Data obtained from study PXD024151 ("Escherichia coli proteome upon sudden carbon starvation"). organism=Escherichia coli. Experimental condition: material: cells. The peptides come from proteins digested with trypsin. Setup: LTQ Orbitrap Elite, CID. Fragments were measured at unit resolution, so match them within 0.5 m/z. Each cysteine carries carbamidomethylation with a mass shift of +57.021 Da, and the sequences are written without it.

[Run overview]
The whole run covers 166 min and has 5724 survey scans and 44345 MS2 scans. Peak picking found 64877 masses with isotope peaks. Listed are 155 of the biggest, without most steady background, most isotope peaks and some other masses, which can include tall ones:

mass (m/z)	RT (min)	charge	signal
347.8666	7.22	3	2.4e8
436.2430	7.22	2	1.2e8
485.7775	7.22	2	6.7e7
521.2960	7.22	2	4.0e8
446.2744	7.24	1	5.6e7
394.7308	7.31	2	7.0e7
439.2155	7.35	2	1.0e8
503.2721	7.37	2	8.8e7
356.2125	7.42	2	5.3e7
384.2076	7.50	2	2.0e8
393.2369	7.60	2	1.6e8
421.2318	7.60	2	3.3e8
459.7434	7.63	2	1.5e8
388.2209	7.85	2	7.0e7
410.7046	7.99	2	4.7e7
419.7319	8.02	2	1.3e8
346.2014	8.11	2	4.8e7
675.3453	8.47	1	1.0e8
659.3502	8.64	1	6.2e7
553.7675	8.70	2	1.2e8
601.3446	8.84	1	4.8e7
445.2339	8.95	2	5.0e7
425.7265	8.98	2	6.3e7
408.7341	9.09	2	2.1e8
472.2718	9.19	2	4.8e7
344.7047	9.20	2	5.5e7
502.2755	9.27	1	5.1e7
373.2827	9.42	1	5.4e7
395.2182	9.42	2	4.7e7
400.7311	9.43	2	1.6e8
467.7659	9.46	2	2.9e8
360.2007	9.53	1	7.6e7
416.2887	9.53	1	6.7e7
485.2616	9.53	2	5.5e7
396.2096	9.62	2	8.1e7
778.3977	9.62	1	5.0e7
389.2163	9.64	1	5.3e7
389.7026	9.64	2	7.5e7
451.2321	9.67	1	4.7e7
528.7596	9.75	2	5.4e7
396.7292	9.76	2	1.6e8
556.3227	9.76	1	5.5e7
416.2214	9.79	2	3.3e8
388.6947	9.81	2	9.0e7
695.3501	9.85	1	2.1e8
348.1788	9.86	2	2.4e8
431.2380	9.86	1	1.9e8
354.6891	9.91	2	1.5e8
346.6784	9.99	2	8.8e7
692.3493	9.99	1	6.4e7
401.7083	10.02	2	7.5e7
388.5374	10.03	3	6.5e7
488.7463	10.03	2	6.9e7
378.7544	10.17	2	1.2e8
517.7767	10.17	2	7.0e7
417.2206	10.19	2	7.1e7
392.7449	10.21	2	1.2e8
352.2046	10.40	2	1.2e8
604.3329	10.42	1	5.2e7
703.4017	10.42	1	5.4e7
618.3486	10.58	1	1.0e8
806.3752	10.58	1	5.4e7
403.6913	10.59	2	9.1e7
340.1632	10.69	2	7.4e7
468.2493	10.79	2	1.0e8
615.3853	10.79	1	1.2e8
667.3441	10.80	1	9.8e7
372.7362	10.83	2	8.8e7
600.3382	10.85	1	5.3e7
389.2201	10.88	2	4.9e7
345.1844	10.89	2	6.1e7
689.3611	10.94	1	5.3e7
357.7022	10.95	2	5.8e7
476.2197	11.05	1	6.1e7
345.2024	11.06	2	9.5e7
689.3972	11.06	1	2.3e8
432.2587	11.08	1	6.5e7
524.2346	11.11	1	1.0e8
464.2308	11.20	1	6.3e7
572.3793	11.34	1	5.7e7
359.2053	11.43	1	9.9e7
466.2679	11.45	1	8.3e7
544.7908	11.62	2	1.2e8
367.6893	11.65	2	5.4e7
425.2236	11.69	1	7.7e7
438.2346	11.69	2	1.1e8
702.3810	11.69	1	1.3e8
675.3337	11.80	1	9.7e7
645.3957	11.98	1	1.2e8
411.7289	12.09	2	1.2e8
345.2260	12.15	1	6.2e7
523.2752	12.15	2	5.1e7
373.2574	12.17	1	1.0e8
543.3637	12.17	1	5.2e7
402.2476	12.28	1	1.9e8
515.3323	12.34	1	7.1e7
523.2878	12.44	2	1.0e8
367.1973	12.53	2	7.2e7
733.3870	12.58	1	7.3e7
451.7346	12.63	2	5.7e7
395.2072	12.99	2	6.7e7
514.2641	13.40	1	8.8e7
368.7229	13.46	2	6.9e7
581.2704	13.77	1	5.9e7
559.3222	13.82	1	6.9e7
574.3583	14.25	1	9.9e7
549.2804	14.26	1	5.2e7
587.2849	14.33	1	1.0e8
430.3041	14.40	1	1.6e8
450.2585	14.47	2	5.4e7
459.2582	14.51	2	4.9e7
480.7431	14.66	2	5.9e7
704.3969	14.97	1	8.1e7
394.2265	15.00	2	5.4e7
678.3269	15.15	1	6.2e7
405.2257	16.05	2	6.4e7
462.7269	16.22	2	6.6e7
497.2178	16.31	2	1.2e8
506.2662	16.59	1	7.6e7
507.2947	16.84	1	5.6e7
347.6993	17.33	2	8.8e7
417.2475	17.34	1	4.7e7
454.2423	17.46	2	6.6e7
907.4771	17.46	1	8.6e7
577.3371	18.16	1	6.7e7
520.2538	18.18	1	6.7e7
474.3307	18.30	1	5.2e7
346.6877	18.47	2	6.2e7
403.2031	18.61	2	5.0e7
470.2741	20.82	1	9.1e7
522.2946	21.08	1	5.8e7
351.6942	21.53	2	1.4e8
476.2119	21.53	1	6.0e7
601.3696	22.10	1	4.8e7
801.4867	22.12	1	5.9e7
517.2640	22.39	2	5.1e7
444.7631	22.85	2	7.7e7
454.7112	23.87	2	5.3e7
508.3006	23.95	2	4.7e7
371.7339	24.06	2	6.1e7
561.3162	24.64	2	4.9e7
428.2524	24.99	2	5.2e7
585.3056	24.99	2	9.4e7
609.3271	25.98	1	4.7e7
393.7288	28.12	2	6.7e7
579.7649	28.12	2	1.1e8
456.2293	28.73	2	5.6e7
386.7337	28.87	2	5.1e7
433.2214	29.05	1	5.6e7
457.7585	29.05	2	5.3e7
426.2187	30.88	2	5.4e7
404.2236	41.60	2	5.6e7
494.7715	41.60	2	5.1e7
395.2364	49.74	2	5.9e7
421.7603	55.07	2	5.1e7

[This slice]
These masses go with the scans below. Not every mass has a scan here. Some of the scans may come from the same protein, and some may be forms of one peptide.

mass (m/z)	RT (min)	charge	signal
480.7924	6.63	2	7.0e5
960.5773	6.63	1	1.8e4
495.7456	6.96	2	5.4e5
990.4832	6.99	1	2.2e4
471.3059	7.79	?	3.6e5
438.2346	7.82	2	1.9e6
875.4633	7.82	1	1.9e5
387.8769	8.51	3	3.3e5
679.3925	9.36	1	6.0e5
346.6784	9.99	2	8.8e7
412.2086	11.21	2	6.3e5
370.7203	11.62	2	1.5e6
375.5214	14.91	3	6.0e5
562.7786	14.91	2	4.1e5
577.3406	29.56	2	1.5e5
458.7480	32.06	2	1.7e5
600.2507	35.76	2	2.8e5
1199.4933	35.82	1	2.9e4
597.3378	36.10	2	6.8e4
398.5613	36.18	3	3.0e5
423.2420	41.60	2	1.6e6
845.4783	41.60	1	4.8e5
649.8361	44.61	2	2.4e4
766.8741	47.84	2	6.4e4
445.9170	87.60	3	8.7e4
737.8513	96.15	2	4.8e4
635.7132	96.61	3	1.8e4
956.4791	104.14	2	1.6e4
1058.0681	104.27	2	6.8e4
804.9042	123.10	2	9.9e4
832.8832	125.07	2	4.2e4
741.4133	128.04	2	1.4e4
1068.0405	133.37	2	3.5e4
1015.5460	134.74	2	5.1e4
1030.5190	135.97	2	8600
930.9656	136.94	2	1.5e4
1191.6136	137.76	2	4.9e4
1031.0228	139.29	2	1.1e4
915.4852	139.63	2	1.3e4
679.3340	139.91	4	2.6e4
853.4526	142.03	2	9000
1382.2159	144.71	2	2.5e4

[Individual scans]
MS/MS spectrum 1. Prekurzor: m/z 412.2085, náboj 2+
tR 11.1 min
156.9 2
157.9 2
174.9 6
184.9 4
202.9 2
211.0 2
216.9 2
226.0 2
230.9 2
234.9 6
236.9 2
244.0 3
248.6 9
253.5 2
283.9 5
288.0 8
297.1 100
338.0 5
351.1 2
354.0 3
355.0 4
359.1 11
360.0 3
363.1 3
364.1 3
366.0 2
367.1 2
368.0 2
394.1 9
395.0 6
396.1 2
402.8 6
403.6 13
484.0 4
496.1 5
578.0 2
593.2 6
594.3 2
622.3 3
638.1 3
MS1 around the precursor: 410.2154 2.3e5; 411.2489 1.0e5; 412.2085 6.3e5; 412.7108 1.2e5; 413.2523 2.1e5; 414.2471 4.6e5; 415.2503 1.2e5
Ranked matches:
#1 DDPHALR: 99%
Explained peaks: 297.1 -> y5 2+ | 359.1 -> y3 | 248.6 -> y4 2+ | 288.0 -> y2 | 174.9 -> y1 | 593.2 -> y5 | 496.1 -> y4 | 360.0 -> y3 13C | 202.9 -> a2 | 230.9 -> b2 | 594.3 -> y5 13C | 156.9 -> y1-H2O

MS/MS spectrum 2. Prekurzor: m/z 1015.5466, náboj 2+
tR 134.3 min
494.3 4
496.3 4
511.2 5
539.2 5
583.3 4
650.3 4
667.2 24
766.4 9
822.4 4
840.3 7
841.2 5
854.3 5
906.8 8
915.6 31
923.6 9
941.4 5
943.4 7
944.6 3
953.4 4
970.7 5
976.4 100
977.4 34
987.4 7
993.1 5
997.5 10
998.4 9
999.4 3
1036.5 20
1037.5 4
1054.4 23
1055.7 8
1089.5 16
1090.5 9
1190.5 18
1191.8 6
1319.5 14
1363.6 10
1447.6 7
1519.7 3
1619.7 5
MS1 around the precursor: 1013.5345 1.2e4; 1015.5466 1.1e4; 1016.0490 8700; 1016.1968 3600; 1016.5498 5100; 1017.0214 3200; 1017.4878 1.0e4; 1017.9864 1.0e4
Ranked matches:
#1 VTPLTAQETLPLVQCFGR: 99%
Explained peaks: 976.4 -> y8 | 977.4 -> y8 13C | 915.6 -> y16 2+ | 667.2 -> y5 | 1054.4 -> b10 | 1036.5 -> b10-H2O | 1190.5 -> y10 | 1089.5 -> y9 | 1319.5 -> y11 | 1363.6 -> b13 | 1090.5 -> y9 13C | 766.4 -> y6 | 1447.6 -> y12 | 840.3 -> b8 | 941.4 -> b9 | 539.2 -> y4 | 1619.7 -> y14 | 583.3 -> b6 | 822.4 -> b8-H2O | 650.3 -> y5-NH3

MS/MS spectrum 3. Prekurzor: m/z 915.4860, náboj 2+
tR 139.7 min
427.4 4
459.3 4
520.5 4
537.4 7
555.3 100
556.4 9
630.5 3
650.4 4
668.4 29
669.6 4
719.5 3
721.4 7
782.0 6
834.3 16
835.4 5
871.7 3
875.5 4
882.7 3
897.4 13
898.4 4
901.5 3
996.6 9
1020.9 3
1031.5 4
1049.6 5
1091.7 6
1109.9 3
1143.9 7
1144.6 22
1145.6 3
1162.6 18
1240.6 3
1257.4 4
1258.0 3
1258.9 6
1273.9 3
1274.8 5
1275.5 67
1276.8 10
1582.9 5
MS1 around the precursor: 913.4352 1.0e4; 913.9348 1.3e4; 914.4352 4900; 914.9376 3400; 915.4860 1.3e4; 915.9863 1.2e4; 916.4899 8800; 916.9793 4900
Ranked matches:
#1 [Gln->pyro-Glu]-QTTDEYINTILPPLTK: 90%
Explained peaks: 555.3 -> y5 | 1275.5 -> b11 | 668.4 -> y6 | 1144.6 -> b10-H2O | 1162.6 -> b10 | 834.3 -> b7 | 556.4 -> y5 13C | 996.6 -> y9 | 537.4 -> y5-H2O | 721.4 -> b6 | 1091.7 -> y10-H2O | 1582.9 -> b14 | 835.4 -> b7 13C | 1031.5 -> b9-H2O | 650.4 -> y6-H2O | 882.7 -> y8

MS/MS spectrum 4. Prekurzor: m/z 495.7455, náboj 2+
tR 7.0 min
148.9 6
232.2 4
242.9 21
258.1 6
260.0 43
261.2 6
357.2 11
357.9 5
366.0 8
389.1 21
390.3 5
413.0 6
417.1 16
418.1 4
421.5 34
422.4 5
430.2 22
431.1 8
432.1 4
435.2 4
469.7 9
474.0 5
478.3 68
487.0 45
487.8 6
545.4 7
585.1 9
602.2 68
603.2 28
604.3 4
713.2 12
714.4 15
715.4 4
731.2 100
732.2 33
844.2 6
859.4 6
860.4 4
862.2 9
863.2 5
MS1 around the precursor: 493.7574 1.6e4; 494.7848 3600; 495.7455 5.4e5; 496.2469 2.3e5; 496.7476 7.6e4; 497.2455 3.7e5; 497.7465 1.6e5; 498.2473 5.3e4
Ranked matches:
#1 MQEGQNRK: 99%
Explained peaks: 731.2 -> y6 | 602.2 -> y5 | 487.0 -> parent-H2O 2+ | 260.0 -> b2 | 732.2 -> y6 13C | 603.2 -> y5 13C | 430.2 -> y7 2+ | 242.9 -> b2-NH3 | 389.1 -> b3 | 417.1 -> y3 | 713.2 -> y6-H2O | 357.2 -> y6-H2O 2+ | 585.1 -> y5-NH3 | 366.0 -> y6 2+ | 859.4 -> y7 | 844.2 -> b7 | 860.4 -> y7 13C

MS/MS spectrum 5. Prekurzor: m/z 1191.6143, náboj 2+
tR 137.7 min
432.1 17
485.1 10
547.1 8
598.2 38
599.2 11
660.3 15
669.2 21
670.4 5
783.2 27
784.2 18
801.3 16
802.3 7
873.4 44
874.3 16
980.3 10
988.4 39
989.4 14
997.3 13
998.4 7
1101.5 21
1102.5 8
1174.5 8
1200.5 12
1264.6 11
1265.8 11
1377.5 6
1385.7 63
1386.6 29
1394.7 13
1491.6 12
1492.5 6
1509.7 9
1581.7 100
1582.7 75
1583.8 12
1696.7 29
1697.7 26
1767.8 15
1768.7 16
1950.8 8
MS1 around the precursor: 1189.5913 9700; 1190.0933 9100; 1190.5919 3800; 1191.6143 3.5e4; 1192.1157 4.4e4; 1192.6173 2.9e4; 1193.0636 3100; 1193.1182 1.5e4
Ranked matches:
#1 QVCNLADPVGQVIDGGVLDSGLR: 99%
Explained peaks: 1581.7 -> y16 | 1582.7 -> y16 13C | 1385.7 -> y14 | 873.4 -> y9 | 988.4 -> y10 | 598.2 -> b5-NH3 | 1696.7 -> y17 | 1386.6 -> y14 13C | 783.2 -> b7-H2O | 1697.7 -> y17 13C | 669.2 -> b6-NH3 | 1101.5 -> y11 | 432.1 -> y4 | 801.3 -> b7 | 874.3 -> y9 13C | 1768.7 -> y18 13C | 1767.8 -> y18 | 660.3 -> y6 | 989.4 -> y10 13C | 997.3 -> b9 | 1394.7 -> b13 | 1200.5 -> y12 | 1491.6 -> b14-H2O | 599.2 -> b5-NH3 13C | 1264.6 -> b12-NH3 | 485.1 -> b4-NH3 | 980.3 -> b9-NH3 | 1509.7 -> b14 | 1102.5 -> y11 13C | 1950.8 -> b19 | 547.1 -> y5 | 802.3 -> b7 13C | 998.4 -> b9 13C | 1377.5 -> b13-NH3 | 1492.5 -> b14-H2O 13C | 670.4 -> b6-NH3 13C

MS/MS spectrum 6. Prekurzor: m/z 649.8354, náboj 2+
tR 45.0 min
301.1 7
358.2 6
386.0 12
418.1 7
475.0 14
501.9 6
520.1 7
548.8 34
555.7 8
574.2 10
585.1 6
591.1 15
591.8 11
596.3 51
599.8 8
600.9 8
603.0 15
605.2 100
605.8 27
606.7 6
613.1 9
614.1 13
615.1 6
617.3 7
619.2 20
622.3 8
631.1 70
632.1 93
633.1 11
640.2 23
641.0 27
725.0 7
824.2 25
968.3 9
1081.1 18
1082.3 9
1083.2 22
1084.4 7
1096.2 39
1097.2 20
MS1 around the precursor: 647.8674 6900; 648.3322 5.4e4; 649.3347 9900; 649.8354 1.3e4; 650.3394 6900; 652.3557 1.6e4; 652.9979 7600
Ranked matches:
#1 KSPPADEVGSGAIA: 99%
Explained peaks: 605.2 -> b13 2+ | 596.3 -> b6 or b13-H2O 2+ | 1096.2 -> b12 | 548.8 -> b12 2+ | 824.2 -> b8 | 1083.2 -> y12 | 1097.2 -> b12 13C | 475.0 -> y6 | 574.2 -> y7 | 968.3 -> b10 | 418.1 -> y5 | 725.0 -> b7 | 1084.4 -> y12 13C

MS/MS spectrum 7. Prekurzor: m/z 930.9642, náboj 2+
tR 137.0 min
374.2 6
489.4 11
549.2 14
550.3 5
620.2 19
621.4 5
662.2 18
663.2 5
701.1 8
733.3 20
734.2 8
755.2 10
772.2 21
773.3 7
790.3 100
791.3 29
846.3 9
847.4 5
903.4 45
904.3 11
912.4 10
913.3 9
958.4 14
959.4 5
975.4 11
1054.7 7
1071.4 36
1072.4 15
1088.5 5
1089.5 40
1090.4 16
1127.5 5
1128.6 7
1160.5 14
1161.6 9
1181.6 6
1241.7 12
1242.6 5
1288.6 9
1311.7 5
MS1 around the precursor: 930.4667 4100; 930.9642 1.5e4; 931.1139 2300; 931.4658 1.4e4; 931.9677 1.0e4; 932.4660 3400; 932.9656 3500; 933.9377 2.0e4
Ranked matches:
#1 AMLEQQAWIGLMDQAR: 99%
Explained peaks: 790.3 -> y7 | 903.4 -> y8 | 1089.5 -> y9 | 1071.4 -> b9 | 791.3 -> y7 13C | 772.2 -> b7 | 733.3 -> y6 | 620.2 -> y5 | 1090.4 -> y9 13C | 1072.4 -> b9 13C | 958.4 -> b8 | 1160.5 -> y10 | 904.3 -> y8 13C | 755.2 -> b7-NH3 | 1161.6 -> y10 13C | 1288.6 -> y11 | 701.1 -> b6 | 734.2 -> y6 13C | 1128.6 -> b10 | 374.2 -> y3 | 621.4 -> y5 13C | 959.4 -> b8 13C

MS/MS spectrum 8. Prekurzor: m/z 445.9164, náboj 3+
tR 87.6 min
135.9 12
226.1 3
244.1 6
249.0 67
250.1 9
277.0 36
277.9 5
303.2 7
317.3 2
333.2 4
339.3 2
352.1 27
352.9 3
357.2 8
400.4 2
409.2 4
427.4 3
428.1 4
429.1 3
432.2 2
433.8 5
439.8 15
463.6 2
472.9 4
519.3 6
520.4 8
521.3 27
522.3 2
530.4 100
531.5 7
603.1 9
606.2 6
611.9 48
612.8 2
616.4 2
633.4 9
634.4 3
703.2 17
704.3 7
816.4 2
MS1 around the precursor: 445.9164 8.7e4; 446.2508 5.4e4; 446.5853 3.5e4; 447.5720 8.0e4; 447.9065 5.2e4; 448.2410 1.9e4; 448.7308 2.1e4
Ranked matches:
#1 LYDKIPSSVWK: 99%
Explained peaks: 530.4 -> y9 2+ | 249.0 -> a2 | 611.9 -> y10 2+ | 277.0 -> b2 | 521.3 -> y9-H2O 2+ | 352.1 -> y6 2+ | 703.2 -> y6 | 439.8 -> parent-H2O 3+ | 135.9 -> Imm-Y | 633.4 -> b5 | 603.1 -> y10-H2O 2+ | 520.4 -> b4 | 704.3 -> y6 13C | 519.3 -> y4 | 606.2 -> y5 | 333.2 -> y2 | 472.9 -> y8 2+ | 634.4 -> b5 13C | 317.3 -> b5 2+ | 432.2 -> y3 | 816.4 -> y7

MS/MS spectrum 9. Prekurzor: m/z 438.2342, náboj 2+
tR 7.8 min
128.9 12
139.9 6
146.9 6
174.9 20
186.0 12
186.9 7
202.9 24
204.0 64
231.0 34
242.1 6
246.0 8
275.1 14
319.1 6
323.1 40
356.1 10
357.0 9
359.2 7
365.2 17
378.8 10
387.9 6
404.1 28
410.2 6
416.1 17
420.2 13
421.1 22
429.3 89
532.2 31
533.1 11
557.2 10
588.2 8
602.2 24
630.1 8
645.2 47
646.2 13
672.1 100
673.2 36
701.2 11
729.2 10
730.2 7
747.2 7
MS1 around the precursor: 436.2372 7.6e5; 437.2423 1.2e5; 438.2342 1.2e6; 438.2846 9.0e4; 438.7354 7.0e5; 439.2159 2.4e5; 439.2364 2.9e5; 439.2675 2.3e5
Ranked matches:
#1 TGEIRDGK: 85%
#2 TEGIRDGK: 5%
Explained peaks (best match): 672.1 -> b6 | 429.3 -> parent-H2O 2+ | 204.0 -> y2 | 673.2 -> b6 13C | 365.2 -> b7 2+ | 128.9 -> y1-H2O | 186.0 -> y2-H2O | 701.2 -> a7 | 557.2 -> b5 | 729.2 -> b7 | 378.8 -> y7-H2O 2+ | 588.2 -> y5 | 359.2 -> y6 2+ | 146.9 -> y1 | 319.1 -> y3 | 387.9 -> y7 2+

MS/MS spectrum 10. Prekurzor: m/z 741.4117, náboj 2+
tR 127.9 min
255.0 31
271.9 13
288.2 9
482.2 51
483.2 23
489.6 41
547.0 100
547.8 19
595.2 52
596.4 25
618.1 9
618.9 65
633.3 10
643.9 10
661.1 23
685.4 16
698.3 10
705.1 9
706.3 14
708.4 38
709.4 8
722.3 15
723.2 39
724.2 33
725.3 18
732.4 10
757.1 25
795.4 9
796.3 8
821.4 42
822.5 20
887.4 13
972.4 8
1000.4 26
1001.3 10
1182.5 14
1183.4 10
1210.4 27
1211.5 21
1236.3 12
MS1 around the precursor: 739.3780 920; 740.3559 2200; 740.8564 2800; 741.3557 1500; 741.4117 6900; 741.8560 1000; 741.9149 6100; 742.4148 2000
Ranked matches:
#1 [Gln->pyro-Glu]-QYDDRLLLPIPR: 99%
Explained peaks: 547.0 -> y9 2+ | 595.2 -> y5 | 482.2 -> y4 | 821.4 -> y7 | 489.6 -> y8 2+ | 708.4 -> y6 | 255.0 -> y2-NH3 | 1210.4 -> b10 | 1000.4 -> b8 | 757.1 -> b6-NH3 | 596.4 -> y5 13C | 661.1 -> b5 | 483.2 -> y4 13C | 1211.5 -> b10 13C | 822.5 -> y7 13C | 271.9 -> y2 | 887.4 -> b7 | 1001.3 -> b8 13C | 732.4 -> parent-H2O 2+ | 709.4 -> y6 13C | 972.4 -> a8

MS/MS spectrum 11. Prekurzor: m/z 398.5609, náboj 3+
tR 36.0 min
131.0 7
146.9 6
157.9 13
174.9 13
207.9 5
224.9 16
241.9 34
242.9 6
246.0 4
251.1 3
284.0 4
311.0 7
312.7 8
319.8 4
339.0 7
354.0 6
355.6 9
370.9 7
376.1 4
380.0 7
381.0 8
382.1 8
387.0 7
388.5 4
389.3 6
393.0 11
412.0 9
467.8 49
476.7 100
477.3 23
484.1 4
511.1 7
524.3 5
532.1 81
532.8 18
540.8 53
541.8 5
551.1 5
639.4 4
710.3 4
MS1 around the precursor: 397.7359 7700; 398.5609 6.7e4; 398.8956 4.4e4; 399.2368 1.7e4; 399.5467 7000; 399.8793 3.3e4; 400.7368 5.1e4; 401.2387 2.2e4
Ranked matches:
#1 IQELAQNIHK: 99%
Explained peaks: 476.7 -> y8 2+ | 540.8 -> y9 2+ | 467.8 -> y8-H2O 2+ | 241.9 -> b2 | 224.9 -> b2-NH3 | 412.0 -> y7 2+ | 355.6 -> y6 2+ | 370.9 -> b3 | 380.0 -> y3-NH3 | 511.1 -> y4 | 146.9 -> y1 | 354.0 -> b3-NH3 | 524.3 -> b9 2+ | 284.0 -> y2 | 484.1 -> b4 | 639.4 -> y5 | 710.3 -> y6

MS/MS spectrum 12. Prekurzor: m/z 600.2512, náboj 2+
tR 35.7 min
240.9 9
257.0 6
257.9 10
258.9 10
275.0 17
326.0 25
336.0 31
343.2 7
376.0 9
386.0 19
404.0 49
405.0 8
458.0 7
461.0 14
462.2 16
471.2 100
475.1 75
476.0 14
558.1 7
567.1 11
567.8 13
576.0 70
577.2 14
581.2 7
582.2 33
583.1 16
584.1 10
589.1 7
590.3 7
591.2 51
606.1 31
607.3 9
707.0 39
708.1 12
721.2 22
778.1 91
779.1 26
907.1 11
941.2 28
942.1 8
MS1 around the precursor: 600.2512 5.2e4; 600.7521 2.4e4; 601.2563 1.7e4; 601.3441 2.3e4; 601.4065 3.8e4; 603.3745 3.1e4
Ranked matches:
#1 EEYGDMAEQK: 99%
Explained peaks: 471.2 -> y8 2+ | 778.1 -> y7 | 475.1 -> y4 | 576.0 -> b5-H2O | 591.2 -> parent-H2O 2+ | 404.0 -> y3 | 707.0 -> b6-H2O | 606.1 -> y5 | 941.2 -> y8 | 779.1 -> y7 13C | 721.2 -> y6 | 386.0 -> y3-H2O | 275.0 -> y2 | 462.2 -> y8-H2O 2+ | 577.2 -> b5-H2O 13C | 476.0 -> y4 13C | 461.0 -> b4-H2O | 708.1 -> b6-H2O 13C | 907.1 -> b8-H2O | 257.9 -> y2-NH3 | 258.9 -> b2 | 240.9 -> b2-H2O | 607.3 -> y5 13C | 942.1 -> y8 13C | 405.0 -> y3 13C | 589.1 -> y5-NH3 | 458.0 -> y4-NH3 | 257.0 -> y2-H2O

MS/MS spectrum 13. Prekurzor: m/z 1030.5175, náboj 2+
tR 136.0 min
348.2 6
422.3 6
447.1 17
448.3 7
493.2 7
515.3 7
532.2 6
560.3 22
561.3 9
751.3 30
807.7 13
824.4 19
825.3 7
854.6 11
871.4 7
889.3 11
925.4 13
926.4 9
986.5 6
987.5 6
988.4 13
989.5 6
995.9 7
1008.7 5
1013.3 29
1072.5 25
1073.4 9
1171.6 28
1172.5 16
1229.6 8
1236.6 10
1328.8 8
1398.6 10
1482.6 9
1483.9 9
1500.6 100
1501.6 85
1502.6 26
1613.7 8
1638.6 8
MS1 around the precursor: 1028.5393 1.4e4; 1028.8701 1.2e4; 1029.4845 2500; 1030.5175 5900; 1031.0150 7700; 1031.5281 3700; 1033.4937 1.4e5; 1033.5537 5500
Ranked matches:
#1 AFEVLPTMVM[Oxidation]TPYAAFQK: 99%
Explained peaks: 1500.6 -> y13 | 1501.6 -> y13 13C | 751.3 -> y13 2+ | 1171.6 -> y10 | 1072.5 -> y9 | 560.3 -> b5 | 824.4 -> y7 | 447.1 -> b4 | 1172.5 -> y10 13C | 925.4 -> y8 | 807.7 -> y14 2+ | 988.4 -> b9 | 889.3 -> b8 | 1236.6 -> b11 | 1482.6 -> y13-H2O | 561.3 -> b5 13C | 1073.4 -> y9 13C | 926.4 -> y8 13C | 1638.6 -> b15 | 1613.7 -> y14 | 493.2 -> y4 | 871.4 -> b8-H2O | 825.3 -> y7 13C | 448.3 -> b4 13C | 422.3 -> y3 | 348.2 -> b3 | 989.5 -> b9 13C | 532.2 -> a5

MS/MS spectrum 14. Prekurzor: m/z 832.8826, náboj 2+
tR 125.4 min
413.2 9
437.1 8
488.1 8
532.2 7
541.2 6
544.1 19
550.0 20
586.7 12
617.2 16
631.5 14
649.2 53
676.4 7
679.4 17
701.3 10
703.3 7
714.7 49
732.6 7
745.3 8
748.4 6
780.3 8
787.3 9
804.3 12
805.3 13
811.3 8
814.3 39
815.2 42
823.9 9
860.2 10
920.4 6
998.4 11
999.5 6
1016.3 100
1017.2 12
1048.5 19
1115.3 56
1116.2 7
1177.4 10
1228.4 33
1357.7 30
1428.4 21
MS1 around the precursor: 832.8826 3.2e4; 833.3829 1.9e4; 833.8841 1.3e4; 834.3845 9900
Ranked matches:
#1 LDQMEQDGVVLEAMS: 99%
Explained peaks: 1016.3 -> b9 | 1115.3 -> b10 | 649.2 -> y6 | 1228.4 -> b11 | 1357.7 -> b12 | 550.0 -> y5 | 1048.5 -> y10 | 617.2 -> b5 | 805.3 -> y8 | 1017.2 -> b9 13C | 998.4 -> b9-H2O | 860.2 -> b7 | 1177.4 -> y11 | 823.9 -> parent-H2O 2+ | 787.3 -> y8-H2O | 488.1 -> b4 | 437.1 -> y4 | 745.3 -> b6 | 532.2 -> y5-H2O | 1116.2 -> b10 13C | 920.4 -> y9 | 748.4 -> y7 | 999.5 -> b9-H2O 13C

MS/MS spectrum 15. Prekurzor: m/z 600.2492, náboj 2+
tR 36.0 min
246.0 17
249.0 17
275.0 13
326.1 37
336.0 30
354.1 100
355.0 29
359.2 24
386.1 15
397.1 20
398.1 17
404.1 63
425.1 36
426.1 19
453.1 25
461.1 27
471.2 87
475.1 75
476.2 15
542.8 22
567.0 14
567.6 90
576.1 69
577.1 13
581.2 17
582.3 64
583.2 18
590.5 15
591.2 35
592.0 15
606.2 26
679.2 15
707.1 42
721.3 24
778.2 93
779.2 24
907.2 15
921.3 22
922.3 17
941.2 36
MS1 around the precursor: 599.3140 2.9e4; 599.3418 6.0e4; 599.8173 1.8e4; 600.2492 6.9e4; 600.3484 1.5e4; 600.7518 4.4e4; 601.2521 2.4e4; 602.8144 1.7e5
The same precursor as scan 12 and at about the same time. The peaks in common include that scan's y2, y3, y4, y5, y6, y7, y8 and y8 2+.
Ranked matches:
#1 EEYGDMAEQK: 99%
Explained peaks: 778.2 -> y7 | 471.2 -> y8 2+ | 475.1 -> y4 | 576.1 -> b5-H2O | 404.1 -> y3 | 707.1 -> b6-H2O | 941.2 -> y8 | 591.2 -> parent-H2O 2+ | 461.1 -> b4-H2O | 606.2 -> y5 | 779.2 -> y7 13C | 721.3 -> y6 | 907.2 -> b8-H2O | 386.1 -> y3-H2O | 476.2 -> y4 13C | 577.1 -> b5-H2O 13C | 275.0 -> y2

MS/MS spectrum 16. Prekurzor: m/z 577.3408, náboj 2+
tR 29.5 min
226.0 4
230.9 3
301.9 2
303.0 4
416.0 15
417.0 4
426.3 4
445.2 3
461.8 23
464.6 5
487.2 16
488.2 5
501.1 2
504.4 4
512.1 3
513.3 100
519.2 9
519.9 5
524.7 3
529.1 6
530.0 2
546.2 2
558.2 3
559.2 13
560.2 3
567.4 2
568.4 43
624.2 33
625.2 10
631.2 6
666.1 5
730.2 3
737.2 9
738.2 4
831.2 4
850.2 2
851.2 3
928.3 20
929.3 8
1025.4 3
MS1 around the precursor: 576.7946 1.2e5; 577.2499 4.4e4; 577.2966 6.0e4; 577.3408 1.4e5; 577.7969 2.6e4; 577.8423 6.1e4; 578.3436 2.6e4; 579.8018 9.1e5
Ranked matches:
#1 KPPTVSVVNGR: 99%
Explained peaks: 513.3 -> y10 2+ | 568.4 -> parent-H2O 2+ | 461.8 -> b9 2+ | 928.3 -> y9 | 416.0 -> y8 2+ | 929.3 -> y9 13C | 631.2 -> y6 | 464.6 -> y9 2+ | 831.2 -> y8 | 226.0 -> b2 | 1025.4 -> y10 | 730.2 -> y7 | 445.2 -> y4

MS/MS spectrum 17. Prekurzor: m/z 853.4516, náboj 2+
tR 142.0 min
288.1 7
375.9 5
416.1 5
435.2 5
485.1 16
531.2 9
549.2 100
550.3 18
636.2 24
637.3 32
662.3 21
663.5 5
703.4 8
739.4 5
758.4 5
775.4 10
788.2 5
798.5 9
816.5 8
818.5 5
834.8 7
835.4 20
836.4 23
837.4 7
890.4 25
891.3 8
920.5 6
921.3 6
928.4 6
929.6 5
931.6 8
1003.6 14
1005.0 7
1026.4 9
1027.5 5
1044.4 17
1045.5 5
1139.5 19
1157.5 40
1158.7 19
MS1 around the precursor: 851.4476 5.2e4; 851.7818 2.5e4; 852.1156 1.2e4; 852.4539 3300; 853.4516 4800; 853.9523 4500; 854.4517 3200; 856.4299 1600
Ranked matches:
#1 TGAWSSLLDIIPSM[Oxidation]AK: 90%
Explained peaks: 549.2 -> y5 | 1157.5 -> b11 | 890.4 -> y8 | 662.3 -> y6 | 1139.5 -> b11-H2O | 550.3 -> y5 13C | 1044.4 -> b10 | 485.1 -> b5-H2O | 1003.6 -> y9 | 775.4 -> y7 | 1026.4 -> b10-H2O | 798.5 -> b8-H2O | 531.2 -> y5-H2O | 931.6 -> b9 | 891.3 -> y8 13C | 816.5 -> b8 | 703.4 -> b7 | 435.2 -> y4-NH3 | 1027.5 -> b10-H2O 13C | 1045.5 -> b10 13C | 758.4 -> y7-NH3 | 416.1 -> b4

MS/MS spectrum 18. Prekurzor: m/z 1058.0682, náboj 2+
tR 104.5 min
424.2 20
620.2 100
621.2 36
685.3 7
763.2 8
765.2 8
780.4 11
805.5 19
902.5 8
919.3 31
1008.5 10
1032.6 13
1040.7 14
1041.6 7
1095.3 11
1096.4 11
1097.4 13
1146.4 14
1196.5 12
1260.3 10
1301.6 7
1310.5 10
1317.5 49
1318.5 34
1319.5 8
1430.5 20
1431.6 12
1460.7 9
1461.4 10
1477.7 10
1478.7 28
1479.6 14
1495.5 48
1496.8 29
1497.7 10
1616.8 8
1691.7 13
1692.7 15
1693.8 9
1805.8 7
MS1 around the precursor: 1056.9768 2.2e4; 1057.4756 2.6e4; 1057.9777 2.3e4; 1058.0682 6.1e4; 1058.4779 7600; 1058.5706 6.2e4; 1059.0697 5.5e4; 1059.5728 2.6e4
Ranked matches:
#1 LTTIANALGNNINGQPVNYK: 99%
Explained peaks: 620.2 -> y5 | 1317.5 -> y12 | 1495.5 -> b15 | 621.2 -> y5 13C | 1318.5 -> y12 13C | 919.3 -> y8 | 1478.7 -> b15-NH3 | 1430.5 -> y13 | 424.2 -> y3 | 805.5 -> y7 | 1692.7 -> b17 13C | 1479.6 -> b15-NH3 13C | 1146.4 -> y10 | 1032.6 -> y9 | 1691.7 -> b17 | 1431.6 -> y13 13C | 1196.5 -> b12 | 780.4 -> b8-H2O | 1310.5 -> b13 | 1477.7 -> b15-H2O | 1805.8 -> b18 | 685.3 -> b7

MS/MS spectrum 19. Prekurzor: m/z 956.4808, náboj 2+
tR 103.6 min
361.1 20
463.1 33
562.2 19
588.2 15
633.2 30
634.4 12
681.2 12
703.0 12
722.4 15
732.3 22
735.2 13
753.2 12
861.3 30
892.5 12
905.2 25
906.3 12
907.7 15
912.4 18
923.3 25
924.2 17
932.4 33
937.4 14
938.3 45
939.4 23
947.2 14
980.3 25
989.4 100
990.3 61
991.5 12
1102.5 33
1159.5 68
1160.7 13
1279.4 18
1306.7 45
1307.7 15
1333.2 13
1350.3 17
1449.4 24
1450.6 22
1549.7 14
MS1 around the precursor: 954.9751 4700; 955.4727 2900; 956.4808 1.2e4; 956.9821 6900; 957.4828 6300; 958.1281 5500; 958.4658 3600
Ranked matches:
#1 FTDGGQFGLGAEVAVSTQK: 99%
Explained peaks: 989.4 -> y10 | 1159.5 -> y12 | 990.3 -> y10 13C | 1306.7 -> y13 | 932.4 -> y9 | 463.1 -> y4 | 1102.5 -> y11 | 633.2 -> y6 | 861.3 -> y8 | 923.3 -> b9 | 905.2 -> b9-H2O | 980.3 -> b10 | 1449.4 -> b15 | 732.3 -> y7 | 1450.6 -> b15 13C | 562.2 -> y5 | 1279.4 -> b13 | 924.2 -> b9 13C | 1350.3 -> b14 | 588.2 -> b6-H2O | 1307.7 -> y13 13C | 947.2 -> parent-H2O 2+ | 735.2 -> b7-H2O | 1160.7 -> y12 13C | 634.4 -> y6 13C | 753.2 -> b7

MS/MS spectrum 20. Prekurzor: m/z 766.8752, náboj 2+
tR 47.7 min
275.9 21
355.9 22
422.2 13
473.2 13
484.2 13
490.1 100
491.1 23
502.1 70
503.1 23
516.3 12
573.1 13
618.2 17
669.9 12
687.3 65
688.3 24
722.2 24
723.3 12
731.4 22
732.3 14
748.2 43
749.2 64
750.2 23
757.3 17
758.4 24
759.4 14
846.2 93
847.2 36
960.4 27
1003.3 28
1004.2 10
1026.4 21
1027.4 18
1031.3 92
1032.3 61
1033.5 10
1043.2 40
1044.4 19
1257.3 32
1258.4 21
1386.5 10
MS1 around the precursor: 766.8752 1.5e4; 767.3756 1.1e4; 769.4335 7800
Ranked matches: unidentified

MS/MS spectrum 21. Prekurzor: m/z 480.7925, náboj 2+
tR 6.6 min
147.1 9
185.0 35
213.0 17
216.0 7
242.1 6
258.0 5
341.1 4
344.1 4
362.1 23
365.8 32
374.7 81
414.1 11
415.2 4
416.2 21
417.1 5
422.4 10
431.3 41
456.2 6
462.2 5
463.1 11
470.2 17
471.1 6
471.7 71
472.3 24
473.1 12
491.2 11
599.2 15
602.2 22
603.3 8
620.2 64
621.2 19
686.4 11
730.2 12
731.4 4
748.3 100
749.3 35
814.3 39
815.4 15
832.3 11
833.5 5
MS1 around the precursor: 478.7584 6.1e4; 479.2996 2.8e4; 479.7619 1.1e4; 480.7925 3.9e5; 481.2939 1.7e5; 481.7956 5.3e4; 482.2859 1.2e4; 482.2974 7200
Ranked matches:
#1 VLKEESKK: 99%
Explained peaks: 748.3 -> y6 | 374.7 -> y6 2+ | 471.7 -> parent-H2O 2+ | 620.2 -> y5 | 431.3 -> y7 2+ | 814.3 -> b7 | 185.0 -> a2 | 749.3 -> y6 13C | 362.1 -> y3 | 602.2 -> y5-H2O | 621.2 -> y5 13C | 470.2 -> b4 | 213.0 -> b2 | 815.4 -> b7 13C | 599.2 -> b5 | 491.2 -> y4 | 686.4 -> b6 | 422.4 -> y7-H2O 2+ | 147.1 -> y1 | 603.3 -> y5-H2O 13C | 471.1 -> b4 13C | 341.1 -> b3

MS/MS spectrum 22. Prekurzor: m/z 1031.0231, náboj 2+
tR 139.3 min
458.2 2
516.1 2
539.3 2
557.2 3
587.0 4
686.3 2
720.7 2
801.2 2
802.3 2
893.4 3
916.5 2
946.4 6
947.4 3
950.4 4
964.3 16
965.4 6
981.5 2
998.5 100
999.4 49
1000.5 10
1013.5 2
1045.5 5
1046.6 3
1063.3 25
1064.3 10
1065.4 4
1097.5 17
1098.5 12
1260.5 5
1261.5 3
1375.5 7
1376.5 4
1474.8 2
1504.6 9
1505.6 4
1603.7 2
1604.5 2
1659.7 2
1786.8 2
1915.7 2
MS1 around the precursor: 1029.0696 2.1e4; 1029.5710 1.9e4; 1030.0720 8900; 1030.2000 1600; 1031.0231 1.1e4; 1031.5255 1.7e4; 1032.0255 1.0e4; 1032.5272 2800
Ranked matches:
#1 DSALAVEDYVPWQALQGAK: 99%
Explained peaks: 998.5 -> y9 | 999.4 -> y9 13C | 1063.3 -> b10 | 1097.5 -> y10 | 964.3 -> b9 | 1098.5 -> y10 13C | 1064.3 -> b10 13C | 1504.6 -> y13 | 1375.5 -> y12 | 946.4 -> b9-H2O | 965.4 -> b9 13C | 1260.5 -> y11 | 1505.6 -> y13 13C | 1376.5 -> y12 13C | 557.2 -> b6 | 1261.5 -> y11 13C | 947.4 -> b9-H2O 13C | 539.3 -> b6-H2O | 801.2 -> b8 | 686.3 -> b7 | 1603.7 -> y14 | 458.2 -> b5 | 516.1 -> y5 | 1786.8 -> b16 | 981.5 -> y9-NH3 | 1604.5 -> y14 13C

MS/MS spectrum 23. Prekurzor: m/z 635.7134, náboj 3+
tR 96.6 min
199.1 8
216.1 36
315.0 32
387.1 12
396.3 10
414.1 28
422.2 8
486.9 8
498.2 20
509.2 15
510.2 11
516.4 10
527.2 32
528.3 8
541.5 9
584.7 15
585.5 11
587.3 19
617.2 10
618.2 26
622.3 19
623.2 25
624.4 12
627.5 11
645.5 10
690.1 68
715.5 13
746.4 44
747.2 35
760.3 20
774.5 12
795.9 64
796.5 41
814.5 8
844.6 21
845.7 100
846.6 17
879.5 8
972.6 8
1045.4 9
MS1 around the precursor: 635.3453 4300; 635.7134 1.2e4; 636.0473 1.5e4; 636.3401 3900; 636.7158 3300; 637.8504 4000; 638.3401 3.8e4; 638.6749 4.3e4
Ranked matches:
#1 SQVVLLPPVKEQAEIVR: 99%
Explained peaks: 845.7 -> y15 2+ | 690.1 -> y12 2+ | 795.9 -> y14 2+ | 746.4 -> y13 2+ | 216.1 -> b2 | 527.2 -> b5 | 315.0 -> b3 | 414.1 -> b4 | 623.2 -> b6-NH3 | 844.6 -> y7 | 760.3 -> b14 2+ | 498.2 -> y13 3+ or y4-H2O | 587.3 -> y5 | 622.3 -> b6-H2O | 509.2 -> b5-H2O | 584.7 -> y10 2+ | 715.5 -> y6 | 387.1 -> y3 | 624.4 -> b6-NH3 13C | 516.4 -> y4 | 396.3 -> b4-H2O | 486.9 -> y8 2+ | 528.3 -> b5 13C | 199.1 -> b2-NH3 | 972.6 -> y8

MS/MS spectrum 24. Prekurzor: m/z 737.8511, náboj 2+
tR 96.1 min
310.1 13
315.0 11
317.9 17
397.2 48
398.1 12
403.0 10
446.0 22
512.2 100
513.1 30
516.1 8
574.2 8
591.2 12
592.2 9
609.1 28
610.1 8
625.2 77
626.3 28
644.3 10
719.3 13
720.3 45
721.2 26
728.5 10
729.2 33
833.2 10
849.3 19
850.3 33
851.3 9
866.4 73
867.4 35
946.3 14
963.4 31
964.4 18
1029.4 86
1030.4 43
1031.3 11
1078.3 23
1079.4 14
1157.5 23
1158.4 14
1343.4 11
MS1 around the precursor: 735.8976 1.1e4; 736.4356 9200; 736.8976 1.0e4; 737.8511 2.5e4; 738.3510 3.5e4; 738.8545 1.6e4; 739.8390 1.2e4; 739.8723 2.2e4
Ranked matches:
#1 MGEQYQLLDSYK: 99%
Explained peaks: 512.2 -> y4 | 1029.4 -> y8 | 625.2 -> y5 | 866.4 -> y7 | 397.2 -> y3 | 1030.4 -> y8 13C | 867.4 -> y7 13C | 729.2 -> parent-H2O 2+ | 850.3 -> b7 | 963.4 -> b8 | 513.1 -> y4 13C | 626.3 -> y5 13C | 609.1 -> b5 | 1157.5 -> y9 | 1078.3 -> b9 | 446.0 -> b4 | 849.3 -> y7-NH3 | 964.4 -> b8 13C | 317.9 -> b3 | 1158.4 -> y9 13C | 1079.4 -> b9 13C | 946.3 -> b8-NH3 | 719.3 -> b6-H2O | 310.1 -> y2 | 591.2 -> b5-H2O | 398.1 -> y3 13C | 1343.4 -> y11 | 833.2 -> b7-NH3 | 851.3 -> b7 13C | 610.1 -> b5 13C

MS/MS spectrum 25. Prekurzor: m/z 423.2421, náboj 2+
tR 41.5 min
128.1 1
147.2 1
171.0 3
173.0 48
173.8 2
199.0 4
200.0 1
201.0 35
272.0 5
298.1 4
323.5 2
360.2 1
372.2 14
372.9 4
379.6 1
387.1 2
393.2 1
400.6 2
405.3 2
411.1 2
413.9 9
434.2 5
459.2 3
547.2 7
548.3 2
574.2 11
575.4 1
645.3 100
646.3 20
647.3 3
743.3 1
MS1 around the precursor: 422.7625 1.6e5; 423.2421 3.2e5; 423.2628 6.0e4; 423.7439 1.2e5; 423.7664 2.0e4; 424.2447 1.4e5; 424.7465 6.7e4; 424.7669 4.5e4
Ranked matches:
#1 SLADVNVK: 99%
Explained peaks: 645.3 -> y6 | 173.0 -> a2 | 201.0 -> b2 | 646.3 -> y6 13C | 574.2 -> y5 | 413.9 -> parent-H2O 2+ | 272.0 -> b3 | 459.2 -> y4 | 387.1 -> b4 | 360.2 -> y3

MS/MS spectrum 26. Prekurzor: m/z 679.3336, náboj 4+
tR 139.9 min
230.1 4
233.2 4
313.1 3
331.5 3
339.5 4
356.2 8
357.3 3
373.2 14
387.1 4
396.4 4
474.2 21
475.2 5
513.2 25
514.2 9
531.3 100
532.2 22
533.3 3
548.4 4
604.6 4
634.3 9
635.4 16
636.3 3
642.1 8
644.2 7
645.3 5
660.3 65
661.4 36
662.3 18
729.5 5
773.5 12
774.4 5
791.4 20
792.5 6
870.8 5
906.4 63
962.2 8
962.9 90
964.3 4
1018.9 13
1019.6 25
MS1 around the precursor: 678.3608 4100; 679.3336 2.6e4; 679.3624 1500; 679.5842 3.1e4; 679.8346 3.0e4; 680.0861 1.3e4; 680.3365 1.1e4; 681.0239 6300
Ranked matches:
#1 ERDEENDGTPLPVVAKGDELLCEK at M+1: 60%
#2 other: 40%
Explained peaks: 531.3 -> y4-H2O | 906.4 -> y7 | 513.2 -> b4-NH3 | 532.2 -> y4-H2O 13C | 791.4 -> y6 | 373.2 -> a3 | 773.5 -> b6 or y6-H2O | 514.2 -> b4-NH3 13C | 792.5 -> y6 13C | 729.5 -> y13 2+ | 396.4 -> y6 2+

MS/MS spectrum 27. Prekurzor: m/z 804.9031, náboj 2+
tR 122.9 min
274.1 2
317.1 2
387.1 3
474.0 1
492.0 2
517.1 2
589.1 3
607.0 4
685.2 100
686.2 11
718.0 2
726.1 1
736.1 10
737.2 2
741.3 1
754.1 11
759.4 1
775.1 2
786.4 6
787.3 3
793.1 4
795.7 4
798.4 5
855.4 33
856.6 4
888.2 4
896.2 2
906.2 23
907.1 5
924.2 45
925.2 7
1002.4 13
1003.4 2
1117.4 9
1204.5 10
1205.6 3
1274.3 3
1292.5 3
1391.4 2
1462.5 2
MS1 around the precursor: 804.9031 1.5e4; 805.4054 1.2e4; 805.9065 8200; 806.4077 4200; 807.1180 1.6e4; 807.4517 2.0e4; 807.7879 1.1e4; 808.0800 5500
Ranked matches:
#1 DGTMSDFGIPASIVAK: 99%
Explained peaks: 685.2 -> y7 | 924.2 -> b9 | 855.4 -> y9 | 906.2 -> b9-H2O | 1002.4 -> y10 | 754.1 -> b7 | 686.2 -> y7 13C | 736.1 -> b7-H2O | 1204.5 -> y12 | 1117.4 -> y11 | 925.2 -> b9 13C | 907.1 -> b9-H2O 13C | 798.4 -> y8 | 856.6 -> y9 13C | 795.7 -> parent-H2O 2+ | 607.0 -> b6 | 793.1 -> b8-H2O | 589.1 -> b6-H2O | 1292.5 -> b13 | 387.1 -> b4-H2O | 1274.3 -> b13-H2O | 1205.6 -> y12 13C | 317.1 -> y3 | 274.1 -> b3 | 517.1 -> y5 | 492.0 -> b5 | 896.2 -> a9 | 1462.5 -> b15 | 737.2 -> b7-H2O 13C | 474.0 -> b5-H2O

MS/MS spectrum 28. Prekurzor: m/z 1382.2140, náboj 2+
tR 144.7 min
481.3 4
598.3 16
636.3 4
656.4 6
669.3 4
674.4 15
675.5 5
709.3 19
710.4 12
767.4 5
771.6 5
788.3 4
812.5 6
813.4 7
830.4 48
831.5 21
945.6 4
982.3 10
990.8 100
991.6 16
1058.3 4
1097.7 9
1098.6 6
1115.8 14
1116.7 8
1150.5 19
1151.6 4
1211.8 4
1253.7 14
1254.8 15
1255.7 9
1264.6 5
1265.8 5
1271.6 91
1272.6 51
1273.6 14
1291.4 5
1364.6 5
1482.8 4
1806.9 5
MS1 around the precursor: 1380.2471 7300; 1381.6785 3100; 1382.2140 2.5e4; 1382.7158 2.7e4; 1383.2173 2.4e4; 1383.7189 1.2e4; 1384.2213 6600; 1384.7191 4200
Ranked matches:
#1 [Gln->pyro-Glu]-QVCNLADPVGQVIDGGVLDSGLRLER: 90%
Explained peaks: 990.8 -> y19 2+ | 1271.6 -> y12 | 1272.6 -> y12 13C | 830.4 -> y7 | 831.5 -> y7 13C | 598.3 -> b5 | 1254.8 -> y12-NH3 | 1253.7 -> y12-H2O | 1255.7 -> y12-NH3 13C | 813.4 -> y7-NH3 | 812.5 -> y7-H2O | 767.4 -> b7-NH3 | 1264.6 -> b12 | 1482.8 -> y14-NH3 | 945.6 -> y8

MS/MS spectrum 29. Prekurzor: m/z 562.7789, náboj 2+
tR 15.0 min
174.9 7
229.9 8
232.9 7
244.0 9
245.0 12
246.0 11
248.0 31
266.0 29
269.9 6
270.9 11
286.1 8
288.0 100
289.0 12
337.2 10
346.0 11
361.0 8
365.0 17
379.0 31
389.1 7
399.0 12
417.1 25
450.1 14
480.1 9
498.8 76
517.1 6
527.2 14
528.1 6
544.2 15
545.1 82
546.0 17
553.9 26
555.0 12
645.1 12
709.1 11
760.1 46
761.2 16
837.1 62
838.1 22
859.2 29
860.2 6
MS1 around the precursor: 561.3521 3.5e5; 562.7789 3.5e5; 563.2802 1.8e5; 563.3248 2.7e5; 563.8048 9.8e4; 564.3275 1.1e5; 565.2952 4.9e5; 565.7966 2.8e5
Ranked matches:
#1 AGHVDQNDIR: 99%
Explained peaks: 288.0 -> y2 | 498.8 -> y8 2+ | 837.1 -> b8 | 760.1 -> y6 | 248.0 -> b3-H2O | 859.2 -> y7 | 266.0 -> b3 | 553.9 -> parent-H2O 2+ | 838.1 -> b8 13C | 365.0 -> b4 | 761.2 -> y6 13C | 527.2 -> y9 2+ | 645.1 -> y5 | 270.9 -> y2-NH3 | 480.1 -> b5 | 174.9 -> y1 | 269.9 -> y2-H2O | 860.2 -> y7 13C | 517.1 -> y4

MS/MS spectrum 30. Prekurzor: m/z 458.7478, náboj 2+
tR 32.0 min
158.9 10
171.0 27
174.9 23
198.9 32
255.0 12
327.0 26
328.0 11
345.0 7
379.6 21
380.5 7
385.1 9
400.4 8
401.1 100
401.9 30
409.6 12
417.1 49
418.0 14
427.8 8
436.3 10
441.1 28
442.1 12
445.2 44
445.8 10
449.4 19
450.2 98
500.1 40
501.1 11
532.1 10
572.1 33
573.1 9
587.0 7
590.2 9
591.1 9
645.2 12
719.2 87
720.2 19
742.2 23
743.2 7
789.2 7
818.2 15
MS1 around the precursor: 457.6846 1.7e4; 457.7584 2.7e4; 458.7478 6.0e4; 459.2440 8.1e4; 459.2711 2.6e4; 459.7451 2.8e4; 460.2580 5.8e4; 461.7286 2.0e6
Ranked matches:
#1 DRIDLER: 99%
Explained peaks: 401.1 -> y6 2+ | 417.1 -> y3 | 500.1 -> b4 | 174.9 -> y1 | 742.2 -> b6 | 418.0 -> y3 13C | 645.2 -> y5 | 255.0 -> b2-NH3 | 501.1 -> b4 13C | 532.1 -> y4 | 385.1 -> b3 | 743.2 -> b6 13C

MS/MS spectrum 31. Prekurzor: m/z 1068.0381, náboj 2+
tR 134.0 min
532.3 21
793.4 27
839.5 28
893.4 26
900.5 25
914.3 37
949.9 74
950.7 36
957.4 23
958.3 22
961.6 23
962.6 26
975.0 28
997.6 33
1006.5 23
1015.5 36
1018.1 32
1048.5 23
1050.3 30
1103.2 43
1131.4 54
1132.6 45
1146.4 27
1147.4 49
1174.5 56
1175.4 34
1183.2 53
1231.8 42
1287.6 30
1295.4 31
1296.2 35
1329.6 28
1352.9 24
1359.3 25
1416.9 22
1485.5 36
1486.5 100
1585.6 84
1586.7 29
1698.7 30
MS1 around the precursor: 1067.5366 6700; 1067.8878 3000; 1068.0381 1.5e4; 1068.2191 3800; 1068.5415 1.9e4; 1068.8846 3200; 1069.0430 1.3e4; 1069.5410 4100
Ranked matches:
#1 LLSRLDQ[Deamidated]MEQDGVVLEAMS: 35%
#2 LLSRLDQMEQDGVVLEAMS at M+1: 30%
#3 LLSRLDQMEQ[Deamidated]DGVVLEAMS: 10%
#4 other: 25%
Explained peaks (best match): 1486.5 -> b13 | 1585.6 -> b14 | 949.9 -> b17 2+ | 914.3 -> b16 2+ | 1015.5 -> b18 2+ | 1698.7 -> b15 | 1586.7 -> b14 13C | 793.4 -> b14 2+ | 1048.5 -> y10 | 1006.5 -> b18-H2O 2+

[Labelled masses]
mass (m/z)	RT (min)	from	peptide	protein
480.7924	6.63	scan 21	VLKEESKK	cadA
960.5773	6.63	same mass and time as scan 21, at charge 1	VLKEESKK	cadA
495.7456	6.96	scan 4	MQEGQNRK	dksA
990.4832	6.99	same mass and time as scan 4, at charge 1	MQEGQNRK	dksA
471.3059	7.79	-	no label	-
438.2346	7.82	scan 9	TGEIRDGK	nudK
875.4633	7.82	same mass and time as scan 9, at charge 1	TGEIRDGK	nudK
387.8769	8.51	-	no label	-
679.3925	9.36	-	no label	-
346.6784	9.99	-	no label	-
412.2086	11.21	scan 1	DDPHALR	moeA
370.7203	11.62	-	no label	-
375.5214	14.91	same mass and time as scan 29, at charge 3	AGHVDQNDIR	hsdS
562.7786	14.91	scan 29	AGHVDQNDIR	hsdS
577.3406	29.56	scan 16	KPPTVSVVNGR	yafK
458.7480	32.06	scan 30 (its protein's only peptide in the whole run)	DRIDLER	waaY (rests on one peptide)
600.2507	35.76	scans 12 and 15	EEYGDMAEQK	sdaC
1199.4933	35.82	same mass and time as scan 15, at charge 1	EEYGDMAEQK	sdaC
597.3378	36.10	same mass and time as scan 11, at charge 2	IQELAQNIHK	cadA
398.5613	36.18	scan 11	IQELAQNIHK	cadA
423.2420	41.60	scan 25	SLADVNVK	hldE
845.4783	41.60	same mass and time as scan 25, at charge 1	SLADVNVK	hldE
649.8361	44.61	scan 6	KSPPADEVGSGAIA	topB
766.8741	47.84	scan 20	no label	-
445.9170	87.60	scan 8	LYDKIPSSVWK	hha
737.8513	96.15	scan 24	MGEQYQLLDSYK	yafK
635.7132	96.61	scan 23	SQVVLLPPVKEQAEIVR	hsdS
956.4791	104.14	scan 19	FTDGGQFGLGAEVAVSTQK	proA
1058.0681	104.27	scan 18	LTTIANALGNNINGQPVNYK	loiP
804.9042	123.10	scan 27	DGTMSDFGIPASIVAK	cadA
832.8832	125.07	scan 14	LDQMEQDGVVLEAMS	mprA
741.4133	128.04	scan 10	[Gln->pyro-Glu]-QYDDRLLLPIPR	hemY
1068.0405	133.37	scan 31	LLSRLDQ[Deamidated]MEQDGVVLEAMS (only a guess)	mprA, if the peptide is right
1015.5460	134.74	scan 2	VTPLTAQETLPLVQCFGR	moeA
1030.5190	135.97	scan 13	AFEVLPTMVM[Oxidation]TPYAAFQK	cadA
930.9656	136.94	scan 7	AMLEQQAWIGLMDQAR	hemY
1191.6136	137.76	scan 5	QVCNLADPVGQVIDGGVLDSGLR	proA
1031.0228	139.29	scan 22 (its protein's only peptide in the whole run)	DSALAVEDYVPWQALQGAK	yfeR (rests on one peptide)
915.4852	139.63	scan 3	[Gln->pyro-Glu]-QTTDEYINTILPPLTK	cadA
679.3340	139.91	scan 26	ERDEENDGTPLPVVAKGDELLCEK at M+1 (uncertain)	topB, if the peptide is right
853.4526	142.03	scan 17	TGAWSSLLDIIPSM[Oxidation]AK	hemY
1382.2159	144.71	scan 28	[Gln->pyro-Glu]-QVCNLADPVGQVIDGGVLDSGLRLER	proA

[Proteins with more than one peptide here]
- Scans 1 and 2: 2 peptides of Molybdopterin molybdenumtransferase (moeA, P12281). These scans cover residues 21-38 and 228-234 of its 411 residues.
- Scans 3, 11, 13, 21 and 27: 5 peptides of Inducible lysine decarboxylase (cadA, P0A9H4). These scans cover residues 119-134, 501-516, 586-595, 609-626 and 708-715 of its 715 residues.
- Scans 5, 19 and 28: 3 peptides of Gamma-glutamyl phosphate reductase (proA, P07004). These scans cover residues 82-107 and 372-390 of its 417 residues.
- Scans 7, 10 and 17: 3 peptides of Protein HemY (hemY, P0ACB9). These scans cover residues 200-215, 225-240 and 293-304 of its 398 residues.
- Scans 16 and 24: 2 peptides of Putative L,D-transpeptidase YafK (yafK, P0AAA0). These scans cover residues 61-72 and 210-220 of its 246 residues.
- Scans 23 and 29: 2 peptides of Type I restriction enzyme EcoKI specificity subunit (hsdS, P05719). These scans cover residues 260-269 and 367-383 of its 464 residues.